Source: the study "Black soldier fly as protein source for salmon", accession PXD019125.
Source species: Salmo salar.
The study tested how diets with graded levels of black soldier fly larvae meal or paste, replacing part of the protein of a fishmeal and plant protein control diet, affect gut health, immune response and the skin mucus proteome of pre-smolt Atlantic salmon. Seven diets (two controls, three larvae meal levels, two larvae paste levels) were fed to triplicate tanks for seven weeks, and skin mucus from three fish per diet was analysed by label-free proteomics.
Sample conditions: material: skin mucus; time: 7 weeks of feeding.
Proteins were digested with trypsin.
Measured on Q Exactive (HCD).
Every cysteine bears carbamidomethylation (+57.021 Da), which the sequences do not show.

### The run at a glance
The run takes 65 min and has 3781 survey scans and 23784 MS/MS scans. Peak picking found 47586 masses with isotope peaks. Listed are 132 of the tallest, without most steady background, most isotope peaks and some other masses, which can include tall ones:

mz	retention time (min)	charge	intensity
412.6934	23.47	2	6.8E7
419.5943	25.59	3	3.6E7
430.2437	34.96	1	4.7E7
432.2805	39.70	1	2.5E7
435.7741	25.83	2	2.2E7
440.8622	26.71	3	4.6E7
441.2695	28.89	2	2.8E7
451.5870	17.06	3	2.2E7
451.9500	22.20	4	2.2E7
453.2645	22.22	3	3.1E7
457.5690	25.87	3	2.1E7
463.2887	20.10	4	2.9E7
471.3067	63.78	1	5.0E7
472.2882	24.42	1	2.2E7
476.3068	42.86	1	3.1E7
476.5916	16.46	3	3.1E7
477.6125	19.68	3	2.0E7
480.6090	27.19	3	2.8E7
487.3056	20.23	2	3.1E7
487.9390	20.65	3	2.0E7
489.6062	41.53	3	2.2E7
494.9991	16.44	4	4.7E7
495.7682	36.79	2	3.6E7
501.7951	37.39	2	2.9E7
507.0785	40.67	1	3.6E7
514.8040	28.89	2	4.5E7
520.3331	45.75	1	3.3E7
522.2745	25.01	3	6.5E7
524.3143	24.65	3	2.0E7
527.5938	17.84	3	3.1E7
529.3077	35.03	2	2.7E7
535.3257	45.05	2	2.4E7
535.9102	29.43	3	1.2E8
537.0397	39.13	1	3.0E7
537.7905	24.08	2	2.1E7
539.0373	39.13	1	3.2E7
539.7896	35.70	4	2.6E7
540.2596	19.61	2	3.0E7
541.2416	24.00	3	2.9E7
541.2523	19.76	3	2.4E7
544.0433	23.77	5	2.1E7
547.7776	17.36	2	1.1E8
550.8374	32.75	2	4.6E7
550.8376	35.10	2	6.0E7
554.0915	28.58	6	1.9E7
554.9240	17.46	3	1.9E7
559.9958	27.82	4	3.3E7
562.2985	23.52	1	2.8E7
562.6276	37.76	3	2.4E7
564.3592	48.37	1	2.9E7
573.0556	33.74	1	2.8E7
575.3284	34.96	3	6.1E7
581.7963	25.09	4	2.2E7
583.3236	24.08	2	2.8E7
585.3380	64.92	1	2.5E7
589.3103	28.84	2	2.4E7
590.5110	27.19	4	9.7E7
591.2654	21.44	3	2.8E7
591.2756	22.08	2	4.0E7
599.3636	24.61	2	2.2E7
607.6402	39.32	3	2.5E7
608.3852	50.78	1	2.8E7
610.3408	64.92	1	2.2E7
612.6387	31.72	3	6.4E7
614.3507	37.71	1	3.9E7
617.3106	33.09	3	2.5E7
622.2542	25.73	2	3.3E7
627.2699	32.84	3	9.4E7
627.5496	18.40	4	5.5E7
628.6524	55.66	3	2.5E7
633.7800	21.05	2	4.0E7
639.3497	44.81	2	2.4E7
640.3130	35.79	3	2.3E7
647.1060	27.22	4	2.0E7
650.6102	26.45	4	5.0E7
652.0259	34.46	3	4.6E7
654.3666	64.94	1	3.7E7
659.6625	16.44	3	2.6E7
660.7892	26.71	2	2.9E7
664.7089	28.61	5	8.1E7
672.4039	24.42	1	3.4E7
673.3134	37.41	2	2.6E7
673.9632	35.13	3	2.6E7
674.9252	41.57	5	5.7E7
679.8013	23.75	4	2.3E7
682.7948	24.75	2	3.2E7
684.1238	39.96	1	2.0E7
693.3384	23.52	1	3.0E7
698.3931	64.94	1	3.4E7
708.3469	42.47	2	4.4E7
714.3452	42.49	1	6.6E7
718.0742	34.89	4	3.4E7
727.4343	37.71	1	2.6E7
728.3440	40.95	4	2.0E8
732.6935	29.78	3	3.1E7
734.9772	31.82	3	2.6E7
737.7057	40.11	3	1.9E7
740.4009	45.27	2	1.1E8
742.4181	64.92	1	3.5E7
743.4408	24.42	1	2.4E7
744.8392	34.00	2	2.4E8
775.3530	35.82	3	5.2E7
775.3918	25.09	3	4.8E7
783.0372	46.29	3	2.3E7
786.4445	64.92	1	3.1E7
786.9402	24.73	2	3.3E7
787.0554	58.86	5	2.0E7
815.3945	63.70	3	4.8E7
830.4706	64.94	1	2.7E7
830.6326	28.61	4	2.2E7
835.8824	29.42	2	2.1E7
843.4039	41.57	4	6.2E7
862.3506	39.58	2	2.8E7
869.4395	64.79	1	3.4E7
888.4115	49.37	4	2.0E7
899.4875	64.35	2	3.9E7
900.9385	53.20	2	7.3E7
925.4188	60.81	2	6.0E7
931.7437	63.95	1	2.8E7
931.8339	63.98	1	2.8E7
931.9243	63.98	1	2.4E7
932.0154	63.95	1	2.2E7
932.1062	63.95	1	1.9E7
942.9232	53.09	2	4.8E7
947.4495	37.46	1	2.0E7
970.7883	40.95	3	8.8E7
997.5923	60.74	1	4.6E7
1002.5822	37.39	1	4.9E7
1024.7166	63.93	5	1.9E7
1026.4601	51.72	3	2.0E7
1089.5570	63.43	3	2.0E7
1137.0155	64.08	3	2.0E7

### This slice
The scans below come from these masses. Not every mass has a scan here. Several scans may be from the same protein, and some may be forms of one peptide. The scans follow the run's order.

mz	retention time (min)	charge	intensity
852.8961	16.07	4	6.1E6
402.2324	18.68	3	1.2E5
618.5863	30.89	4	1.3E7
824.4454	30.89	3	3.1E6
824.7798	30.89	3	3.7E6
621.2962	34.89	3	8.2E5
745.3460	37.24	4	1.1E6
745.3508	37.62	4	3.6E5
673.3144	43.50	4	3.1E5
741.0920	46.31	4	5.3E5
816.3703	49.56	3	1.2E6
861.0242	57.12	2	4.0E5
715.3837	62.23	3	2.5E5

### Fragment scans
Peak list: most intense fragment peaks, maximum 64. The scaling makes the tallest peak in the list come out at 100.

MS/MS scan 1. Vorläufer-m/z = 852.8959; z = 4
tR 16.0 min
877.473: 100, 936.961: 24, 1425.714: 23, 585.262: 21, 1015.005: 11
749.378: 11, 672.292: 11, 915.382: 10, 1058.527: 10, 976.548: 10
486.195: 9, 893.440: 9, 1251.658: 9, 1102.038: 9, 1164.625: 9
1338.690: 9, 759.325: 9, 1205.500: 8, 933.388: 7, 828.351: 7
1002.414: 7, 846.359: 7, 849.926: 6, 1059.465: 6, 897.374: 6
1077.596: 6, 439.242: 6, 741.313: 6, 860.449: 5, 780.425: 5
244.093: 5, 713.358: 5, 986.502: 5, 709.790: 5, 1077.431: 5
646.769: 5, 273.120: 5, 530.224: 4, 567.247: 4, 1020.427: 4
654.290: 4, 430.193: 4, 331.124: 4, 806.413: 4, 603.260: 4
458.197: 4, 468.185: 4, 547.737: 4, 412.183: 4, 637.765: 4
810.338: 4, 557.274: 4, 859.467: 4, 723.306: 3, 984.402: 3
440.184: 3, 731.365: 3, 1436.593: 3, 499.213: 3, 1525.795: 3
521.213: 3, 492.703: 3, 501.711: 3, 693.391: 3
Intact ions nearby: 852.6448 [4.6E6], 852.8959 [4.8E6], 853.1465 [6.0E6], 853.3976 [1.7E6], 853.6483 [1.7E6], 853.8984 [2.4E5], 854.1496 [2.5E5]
Leading candidate: SSSSHVSSSSSGQSSGVSSSSVSSSSTVPSSTTTRK as its M+1 isotope
Estimated probability: 99%
Protein: Keratin, type I cytoskeletal 13 isoform X2 (LOC106587764, A0A1S3PW20) (or a close relative)
Fragment assignments:
693.391,y6
780.425,y7
877.473,y8
439.242,y8(2+)
976.548,y9
1077.596,y10
1164.625,y11
1251.658,y12
1338.690,y13
1425.714,y14
713.358,y14(2+)
806.413,y16(2+)
849.926,y17(2+)
893.440,y18(2+)
936.961,y19(2+)
986.502,y20(2+)
1015.005,y21(2+)
1058.527,y22(2+)
1102.038,y23(2+)
486.195,b5
585.262,b6
672.292,b7
759.325,b8
846.359,b9
933.388,b10
1020.427,b11
1077.431,b12
1205.500,b13
603.260,b13(2+)
646.769,b14(2+)
1436.593,b16
859.467,y8-H2O
860.449,y8-NH3
244.093,b3-H2O
331.124,b4-H2O
468.185,b5-H2O
567.247,b6-H2O
654.290,b7-H2O
741.313,b8-H2O
828.351,b9-H2O
915.382,b10-H2O
458.197,b10-H2O(2+)
1002.414,b11-H2O
501.711,b11-H2O(2+)
530.224,b12-H2O(2+)
637.765,b14-H2O(2+)
709.790,b16-H2O(2+)
273.120,int(SGQ)

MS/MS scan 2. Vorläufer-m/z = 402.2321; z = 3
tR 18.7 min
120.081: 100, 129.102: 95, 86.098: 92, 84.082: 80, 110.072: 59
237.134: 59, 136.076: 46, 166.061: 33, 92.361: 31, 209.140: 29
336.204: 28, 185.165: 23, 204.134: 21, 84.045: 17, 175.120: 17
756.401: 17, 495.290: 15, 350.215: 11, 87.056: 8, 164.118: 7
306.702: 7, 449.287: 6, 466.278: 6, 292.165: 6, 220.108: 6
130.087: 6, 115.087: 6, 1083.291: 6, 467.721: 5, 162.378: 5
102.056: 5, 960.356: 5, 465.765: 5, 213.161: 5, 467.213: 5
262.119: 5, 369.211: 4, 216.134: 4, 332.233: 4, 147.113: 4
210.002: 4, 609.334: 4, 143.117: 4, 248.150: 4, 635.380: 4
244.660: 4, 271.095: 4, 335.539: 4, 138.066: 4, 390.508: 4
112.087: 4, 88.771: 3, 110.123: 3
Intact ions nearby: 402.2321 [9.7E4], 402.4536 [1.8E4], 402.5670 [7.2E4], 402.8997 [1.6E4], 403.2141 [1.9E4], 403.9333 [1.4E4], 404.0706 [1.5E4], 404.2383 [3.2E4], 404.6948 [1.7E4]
Leading candidate: VHVIFNYKGK
Estimated probability: 99%
Protein: Calreticulin (LOC106613685, A0A1S3T539)
Fragment assignments:
147.113,y1
204.134,y2
332.233,y3
495.290,y4
248.150,y4(2+)
609.334,y5
756.401,y6
369.211,y9(3+)
237.134,b2
336.204,b3
449.287,b4
129.102,y1-H2O
130.087,y1-NH3
209.140,a2
185.165,int(VI-CO)
213.161,int(VI)
262.119,int(FN)
292.165,int(YK)
84.082,imm. K-NH3
86.098,imm. L/I
87.056,imm. N
110.072,imm. H
120.081,imm. F
136.076,imm. Y

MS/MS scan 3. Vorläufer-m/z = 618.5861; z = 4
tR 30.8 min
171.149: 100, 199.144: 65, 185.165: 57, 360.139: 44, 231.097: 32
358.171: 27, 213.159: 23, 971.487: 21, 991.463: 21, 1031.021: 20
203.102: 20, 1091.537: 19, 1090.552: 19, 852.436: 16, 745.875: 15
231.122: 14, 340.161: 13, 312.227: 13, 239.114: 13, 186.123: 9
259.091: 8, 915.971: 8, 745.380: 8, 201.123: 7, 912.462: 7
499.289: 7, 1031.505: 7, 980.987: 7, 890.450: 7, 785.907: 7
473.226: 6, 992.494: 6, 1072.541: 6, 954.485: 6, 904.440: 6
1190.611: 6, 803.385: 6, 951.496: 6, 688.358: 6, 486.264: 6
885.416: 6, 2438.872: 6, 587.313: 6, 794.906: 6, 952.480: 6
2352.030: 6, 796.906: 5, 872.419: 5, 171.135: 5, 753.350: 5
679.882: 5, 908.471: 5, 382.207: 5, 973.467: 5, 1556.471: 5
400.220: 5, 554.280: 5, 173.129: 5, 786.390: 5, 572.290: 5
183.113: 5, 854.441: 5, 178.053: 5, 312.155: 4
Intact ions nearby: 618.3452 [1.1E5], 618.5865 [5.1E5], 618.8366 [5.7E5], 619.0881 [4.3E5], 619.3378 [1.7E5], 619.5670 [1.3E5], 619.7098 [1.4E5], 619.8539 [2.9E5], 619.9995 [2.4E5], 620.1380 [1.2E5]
Leading candidate: VVIVTEEIVDGKVVSTSETKHTT
Estimated probability: 99%
Protein: Keratin, type I cytoskeletal 13 isoform X2 (LOC106587764, A0A1S3PW20) (or a close relative)
Fragment assignments:
358.171,y3
486.264,y4
587.313,y5
803.385,y7
904.440,y8
991.463,y9
1090.552,y10
745.380,y14(2+)
794.906,y15(2+)
915.971,y17(2+)
1031.021,y19(2+)
199.144,b2
312.227,b3
203.102,y2-H2O
340.161,y3-H2O
973.467,y9-H2O
1072.541,y10-H2O
785.907,y15-H2O(2+)
786.390,y15-NH3(2+)
971.487,y18-H2O(2+)
171.149,a2
173.129,int(VT-CO)
183.113,int(VT-H2O)
185.165,int(VI-CO)
186.123,int(GK)
201.123,int(VT)
213.159,int(VI)
231.097,int(TE)
239.114,int(HT)
259.091,int(EE)
360.139,int(TEE)
400.220,int(VDGK)
473.226,int(TEEI)

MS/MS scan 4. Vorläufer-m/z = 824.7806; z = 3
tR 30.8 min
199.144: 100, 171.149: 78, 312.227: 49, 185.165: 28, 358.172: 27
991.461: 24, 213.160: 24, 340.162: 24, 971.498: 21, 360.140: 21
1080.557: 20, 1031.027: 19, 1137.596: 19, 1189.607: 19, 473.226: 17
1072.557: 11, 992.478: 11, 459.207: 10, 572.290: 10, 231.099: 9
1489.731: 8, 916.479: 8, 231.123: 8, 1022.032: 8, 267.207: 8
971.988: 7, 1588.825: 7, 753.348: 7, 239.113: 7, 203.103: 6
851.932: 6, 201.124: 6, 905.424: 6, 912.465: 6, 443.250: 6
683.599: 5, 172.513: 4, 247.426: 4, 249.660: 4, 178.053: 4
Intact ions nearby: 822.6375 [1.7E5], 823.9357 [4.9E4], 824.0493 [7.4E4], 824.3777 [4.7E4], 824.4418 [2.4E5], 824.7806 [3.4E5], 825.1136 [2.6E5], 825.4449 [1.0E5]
Leading candidate: VVIVTEEIVDGKVVSTSETKHTT as its M+1 isotope
Estimated probability: 90%
Protein: Keratin, type I cytoskeletal 13 isoform X2 (LOC106587764, A0A1S3PW20) (or a close relative)
Fragment assignments:
358.172,y3
991.461,y9
1189.607,y11
1489.731,y14
1588.825,y15
1031.027,y19(2+)
1080.557,y20(2+)
199.144,b2
312.227,b3
203.103,y2-H2O
340.162,y3-H2O
971.498,y18-H2O(2+)
971.988,y18-NH3(2+)
1022.032,y19-H2O(2+)
171.149,a2
185.165,int(VI-CO)
201.124,int(VT)
213.160,int(VI)
231.099,int(TE)
239.113,int(HT)
360.140,int(TEE)
443.250,int(IVTE)
459.207,int(VTEE)
473.226,int(TEEI)

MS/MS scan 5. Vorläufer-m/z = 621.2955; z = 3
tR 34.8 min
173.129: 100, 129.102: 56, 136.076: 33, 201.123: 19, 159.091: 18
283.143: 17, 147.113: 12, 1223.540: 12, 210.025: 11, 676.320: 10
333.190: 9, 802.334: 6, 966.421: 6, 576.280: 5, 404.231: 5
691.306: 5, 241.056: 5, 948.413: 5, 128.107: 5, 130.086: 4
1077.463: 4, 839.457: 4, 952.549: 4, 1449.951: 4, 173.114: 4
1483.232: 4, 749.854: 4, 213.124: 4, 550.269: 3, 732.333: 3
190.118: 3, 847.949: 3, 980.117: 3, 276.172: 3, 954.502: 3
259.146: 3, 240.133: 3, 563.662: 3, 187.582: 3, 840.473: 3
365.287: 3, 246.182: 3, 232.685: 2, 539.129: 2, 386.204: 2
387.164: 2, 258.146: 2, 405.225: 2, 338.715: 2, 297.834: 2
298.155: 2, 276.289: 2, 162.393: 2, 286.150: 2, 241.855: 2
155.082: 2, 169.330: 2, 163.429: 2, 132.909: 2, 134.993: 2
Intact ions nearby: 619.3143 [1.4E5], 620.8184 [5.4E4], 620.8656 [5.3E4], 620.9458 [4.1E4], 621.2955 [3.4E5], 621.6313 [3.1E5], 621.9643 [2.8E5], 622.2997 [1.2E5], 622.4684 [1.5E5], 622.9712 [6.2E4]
Leading candidate: TVYFKEQFQDGDAWK
Estimated probability: 99%
Protein: Calreticulin (LOC106613685, A0A1S3T539)
Fragment assignments:
147.113,y1
333.190,y2
404.231,y3
576.280,y5
691.306,y6
1223.540,y10
676.320,y11(2+)
749.854,y12(2+)
201.123,b2
129.102,y1-H2O
130.086,y1-NH3
802.334,y7-NH3
948.413,y8-H2O
1077.463,y9-NH3
173.129,a2
240.133,int(KE-H2O)
258.146,int(KE)
276.172,int(FK)
386.204,int(KEQ)
136.076,imm. Y
159.091,imm. W

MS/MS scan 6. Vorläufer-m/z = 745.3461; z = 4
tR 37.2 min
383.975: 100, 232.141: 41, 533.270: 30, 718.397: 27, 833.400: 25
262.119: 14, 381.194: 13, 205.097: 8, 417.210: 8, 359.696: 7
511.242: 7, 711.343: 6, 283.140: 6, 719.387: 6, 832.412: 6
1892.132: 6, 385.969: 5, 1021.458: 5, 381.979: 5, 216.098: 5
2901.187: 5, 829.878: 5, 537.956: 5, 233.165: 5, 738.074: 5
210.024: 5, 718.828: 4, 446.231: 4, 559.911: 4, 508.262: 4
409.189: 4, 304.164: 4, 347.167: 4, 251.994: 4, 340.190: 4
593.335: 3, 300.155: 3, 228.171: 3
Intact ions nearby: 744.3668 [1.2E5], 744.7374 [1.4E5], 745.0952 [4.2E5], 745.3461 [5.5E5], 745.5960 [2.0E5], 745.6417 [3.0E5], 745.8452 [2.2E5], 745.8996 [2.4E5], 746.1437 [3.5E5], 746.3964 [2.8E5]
Leading candidate: GFGFVTFENPEDAKDAM[Oxidation]AAMN[Deamidated]GKSVDGR
Estimated probability: 85%
Protein: Cold-inducible RNA-binding protein B-like isoform X2 (LOC106613741, B5DGP8)
Fragment assignments:
232.141,y2
347.167,y3
446.231,y4
533.270,y5
718.397,y7
359.696,y7(2+)
833.400,y8
417.210,y8(2+)
205.097,b2
262.119,b3
409.189,b4
508.262,b5
381.194,a4
304.164,int(GFV)

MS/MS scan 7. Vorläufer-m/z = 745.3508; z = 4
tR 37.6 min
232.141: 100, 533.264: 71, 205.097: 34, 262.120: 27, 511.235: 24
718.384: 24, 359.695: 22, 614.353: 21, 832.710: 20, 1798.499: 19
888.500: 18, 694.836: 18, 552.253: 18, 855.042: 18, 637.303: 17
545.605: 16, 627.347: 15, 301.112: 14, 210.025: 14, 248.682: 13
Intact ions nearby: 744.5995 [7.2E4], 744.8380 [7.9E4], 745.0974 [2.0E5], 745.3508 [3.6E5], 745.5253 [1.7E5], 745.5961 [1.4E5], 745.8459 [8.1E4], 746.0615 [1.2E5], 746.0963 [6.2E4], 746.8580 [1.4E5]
Leading candidate: GFGFVTFENPEDAKDAM[Oxidation]AAMNGKSVDGR as its M+1 isotope
Estimated probability: 20%
Could also be: GFGFVTFENPEDAKDAM[Oxidation]AAMN[Deamidated]GKSVDGR [20%]; GFGFVTFENPEDAKDAMAAM[Oxidation]NGKSVDGR as its M+1 isotope [15%]
Protein: Cold-inducible RNA-binding protein B-like isoform X2 (LOC106613741, B5DGP8), if the peptide is right
Fragment assignments (best match):
232.141,y2
533.264,y5
718.384,y7
359.695,y7(2+)
205.097,b2
262.120,b3

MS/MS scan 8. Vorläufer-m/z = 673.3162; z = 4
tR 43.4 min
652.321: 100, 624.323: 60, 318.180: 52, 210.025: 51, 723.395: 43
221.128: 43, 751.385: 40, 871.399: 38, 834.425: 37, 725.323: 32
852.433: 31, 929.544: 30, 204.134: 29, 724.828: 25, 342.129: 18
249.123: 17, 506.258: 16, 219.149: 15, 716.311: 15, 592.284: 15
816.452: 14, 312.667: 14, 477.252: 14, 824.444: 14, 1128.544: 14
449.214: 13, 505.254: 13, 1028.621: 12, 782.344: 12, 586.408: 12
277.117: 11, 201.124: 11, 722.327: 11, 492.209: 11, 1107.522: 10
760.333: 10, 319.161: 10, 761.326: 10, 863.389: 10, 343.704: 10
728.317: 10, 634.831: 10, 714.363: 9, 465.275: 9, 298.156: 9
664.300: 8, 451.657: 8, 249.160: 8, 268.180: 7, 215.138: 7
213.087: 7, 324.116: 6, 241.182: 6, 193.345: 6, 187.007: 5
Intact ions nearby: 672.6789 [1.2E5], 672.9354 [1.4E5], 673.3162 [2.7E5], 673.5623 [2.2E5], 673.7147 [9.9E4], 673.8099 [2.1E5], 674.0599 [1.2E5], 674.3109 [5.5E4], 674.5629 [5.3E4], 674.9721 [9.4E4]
Leading candidate: SRGFGFVTFENPEDAKDAMAAMNGK
Estimated probability: 90%
Protein: Cold-inducible RNA-binding protein B-like isoform X2 (LOC106613741, B5DGP8)
Fragment assignments:
204.134,y2
318.180,y3
449.214,y4
722.327,y7
1107.522,y11
724.828,y14(2+)
505.254,b5
652.321,b6
751.385,b7
852.433,b8
1128.544,b10
716.311,y14-NH3(2+)
834.425,b8-H2O
477.252,a5
624.323,a6
723.395,a7
824.444,a8
324.116,int(PED-H2O)
342.129,int(PED)
492.209,int(TFEN)
725.323,y14(2+) 13C

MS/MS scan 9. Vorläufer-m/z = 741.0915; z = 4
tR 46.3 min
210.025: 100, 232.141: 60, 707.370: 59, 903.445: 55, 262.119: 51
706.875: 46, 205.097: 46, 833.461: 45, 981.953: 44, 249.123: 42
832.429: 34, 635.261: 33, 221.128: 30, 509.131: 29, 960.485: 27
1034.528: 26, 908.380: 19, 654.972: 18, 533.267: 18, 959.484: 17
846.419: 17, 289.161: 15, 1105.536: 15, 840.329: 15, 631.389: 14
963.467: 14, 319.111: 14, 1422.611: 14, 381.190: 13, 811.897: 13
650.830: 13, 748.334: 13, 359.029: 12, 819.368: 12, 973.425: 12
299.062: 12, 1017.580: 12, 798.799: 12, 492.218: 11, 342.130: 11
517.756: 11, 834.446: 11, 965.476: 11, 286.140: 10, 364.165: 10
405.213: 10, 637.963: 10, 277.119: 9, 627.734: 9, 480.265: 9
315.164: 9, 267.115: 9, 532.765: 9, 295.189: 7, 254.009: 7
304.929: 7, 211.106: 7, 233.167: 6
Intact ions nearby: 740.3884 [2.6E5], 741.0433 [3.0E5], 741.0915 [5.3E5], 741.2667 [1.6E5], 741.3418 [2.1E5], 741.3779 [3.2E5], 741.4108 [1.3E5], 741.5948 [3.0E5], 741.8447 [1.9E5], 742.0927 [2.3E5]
Compared with scan 6, the neutral mass is about 17.02 Da lighter. Recurring here: that scan's b2, b3, y2 and y5.
Leading candidate: GFGFVTFENPEDAKDAMAAMNGKSVDGR
Estimated probability: 90%
Protein: Cold-inducible RNA-binding protein B-like isoform X2 (LOC106613741, B5DGP8)
Fragment assignments:
232.141,y2
533.267,y5
221.128,y6(3+)
832.429,y8
963.467,y9
517.756,y10(2+)
1105.536,y11
981.953,y19(2+)
654.972,y19(3+)
205.097,b2
262.119,b3
315.164,int(DAK)
342.130,int(PED)
405.213,int(GFVT)

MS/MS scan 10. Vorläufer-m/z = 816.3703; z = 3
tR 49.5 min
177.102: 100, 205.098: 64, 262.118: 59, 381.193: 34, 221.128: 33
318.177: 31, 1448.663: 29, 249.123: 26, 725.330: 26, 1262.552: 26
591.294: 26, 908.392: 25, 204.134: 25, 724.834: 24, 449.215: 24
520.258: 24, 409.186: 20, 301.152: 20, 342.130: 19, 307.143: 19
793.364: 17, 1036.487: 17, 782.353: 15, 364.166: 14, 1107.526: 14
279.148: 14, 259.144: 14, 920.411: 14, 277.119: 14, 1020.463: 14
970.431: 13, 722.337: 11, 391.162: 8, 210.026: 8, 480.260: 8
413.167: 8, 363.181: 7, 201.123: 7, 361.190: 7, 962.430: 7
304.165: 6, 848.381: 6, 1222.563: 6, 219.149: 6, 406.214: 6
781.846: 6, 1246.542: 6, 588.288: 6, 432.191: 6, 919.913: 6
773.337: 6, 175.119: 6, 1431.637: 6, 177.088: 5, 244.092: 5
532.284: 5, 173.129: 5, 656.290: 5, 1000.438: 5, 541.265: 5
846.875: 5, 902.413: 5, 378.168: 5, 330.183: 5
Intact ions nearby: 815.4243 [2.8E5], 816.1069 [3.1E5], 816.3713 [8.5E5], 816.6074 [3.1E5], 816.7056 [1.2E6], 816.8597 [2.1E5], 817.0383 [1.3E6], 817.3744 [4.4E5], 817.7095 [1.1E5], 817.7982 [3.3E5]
Against scan 8, this peptide measures about 243.15 Da lighter. The peaks in common include that scan's y2, y3, y4, y7, y11 and y14(2+).
Leading candidate: GFGFVTFENPEDAKDAMAAMNGK
Estimated probability: 99%
Protein: Cold-inducible RNA-binding protein B-like isoform X2 (LOC106613741, B5DGP8)
Fragment assignments:
204.134,y2
318.177,y3
449.215,y4
520.258,y5
591.294,y6
722.337,y7
793.364,y8
908.392,y9
1036.487,y10
1107.526,y11
1222.563,y12
1448.663,y14
724.834,y14(2+)
781.846,y15(2+)
919.913,y17(2+)
970.431,y18(2+)
205.098,b2
262.118,b3
409.186,b4
301.152,y3-NH3
432.191,y4-NH3
1431.637,y14-NH3
773.337,y15-NH3(2+)
920.411,b17-NH3(2+)
177.102,a2
381.193,a4
173.129,int(VT-CO)
201.123,int(VT)
221.128,int(TF-CO)
244.092,int(EN)
249.123,int(TF)
277.119,int(FE)
304.165,int(GFV)
342.130,int(PED)
378.168,int(TFE)
391.162,int(FEN)
413.167,int(PEDA)
541.265,int(PEDAK)
656.290,int(PEDAKD)
725.330,y14(2+) 13C

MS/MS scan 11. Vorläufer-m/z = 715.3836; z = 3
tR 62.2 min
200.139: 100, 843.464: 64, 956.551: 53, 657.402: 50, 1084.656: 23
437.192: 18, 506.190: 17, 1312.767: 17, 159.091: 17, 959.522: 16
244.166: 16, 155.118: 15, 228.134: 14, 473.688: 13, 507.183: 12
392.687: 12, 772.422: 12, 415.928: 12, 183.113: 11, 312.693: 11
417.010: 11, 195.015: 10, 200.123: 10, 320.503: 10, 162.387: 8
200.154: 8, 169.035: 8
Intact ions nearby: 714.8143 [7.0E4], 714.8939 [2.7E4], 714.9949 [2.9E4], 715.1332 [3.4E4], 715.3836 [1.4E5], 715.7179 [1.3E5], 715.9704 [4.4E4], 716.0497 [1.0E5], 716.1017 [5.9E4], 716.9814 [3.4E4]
Leading candidate: NIDFQDVLDKLADQGIAIR
Estimated probability: 90%
Protein: RNA-splicing ligase RtcB homolog (LOC106593674, A0ABM3EFZ5)
Fragment assignments:
657.402,y6
772.422,y7
843.464,y8
956.551,y9
1084.656,y10
1312.767,y12
228.134,b2
200.139,a2
506.190,int(DFQD)

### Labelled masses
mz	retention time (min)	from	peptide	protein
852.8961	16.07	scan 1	SSSSHVSSSSSGQSSGVSSSSVSSSSTVPSSTTTRK as its M+1 isotope	Keratin, type I cytoskeletal 13 isoform X2 (A0A1S3PW20) (or a close relative)
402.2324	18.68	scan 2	VHVIFNYKGK	Calreticulin (A0A1S3T539)
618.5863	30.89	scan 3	VVIVTEEIVDGKVVSTSETKHTT	Keratin, type I cytoskeletal 13 isoform X2 (A0A1S3PW20) (or a close relative)
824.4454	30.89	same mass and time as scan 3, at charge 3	VVIVTEEIVDGKVVSTSETKHTT	Keratin, type I cytoskeletal 13 isoform X2 (A0A1S3PW20) (or a close relative)
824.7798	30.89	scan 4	VVIVTEEIVDGKVVSTSETKHTT as its M+1 isotope	Keratin, type I cytoskeletal 13 isoform X2 (A0A1S3PW20) (or a close relative)
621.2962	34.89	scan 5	TVYFKEQFQDGDAWK	Calreticulin (A0A1S3T539)
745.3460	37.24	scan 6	GFGFVTFENPEDAKDAM[Oxidation]AAMN[Deamidated]GKSVDGR	Cold-inducible RNA-binding protein B-like isoform X2 (B5DGP8)
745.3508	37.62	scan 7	GFGFVTFENPEDAKDAM[Oxidation]AAMNGKSVDGR as its M+1 isotope (only a guess)	Cold-inducible RNA-binding protein B-like isoform X2 (B5DGP8), if the peptide is right
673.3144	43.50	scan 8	SRGFGFVTFENPEDAKDAMAAMNGK	Cold-inducible RNA-binding protein B-like isoform X2 (B5DGP8)
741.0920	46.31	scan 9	GFGFVTFENPEDAKDAMAAMNGKSVDGR	Cold-inducible RNA-binding protein B-like isoform X2 (B5DGP8)
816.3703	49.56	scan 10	GFGFVTFENPEDAKDAMAAMNGK	Cold-inducible RNA-binding protein B-like isoform X2 (B5DGP8)
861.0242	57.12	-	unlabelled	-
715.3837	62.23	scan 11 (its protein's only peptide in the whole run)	NIDFQDVLDKLADQGIAIR	RNA-splicing ligase RtcB homolog (A0ABM3EFZ5) (rests on one peptide)

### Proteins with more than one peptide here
- Scans 1, 3 and 4: 2 peptides of Keratin, type I cytoskeletal 13 isoform X2 (LOC106587764, A0A1S3PW20). These scans cover residues 427-485 of its 485 residues.
- Scans 2 and 5: 2 peptides of Calreticulin (LOC106613685, A0A1S3T539). These scans cover residues 52-66 and 176-185 of its 447 residues.
- Scans 6, 8, 9 and 10: 3 peptides of Cold-inducible RNA-binding protein B-like isoform X2 (LOC106613741, B5DGP8). These scans cover residues 45-74 of its 203 residues. Scan 7 may belong here too.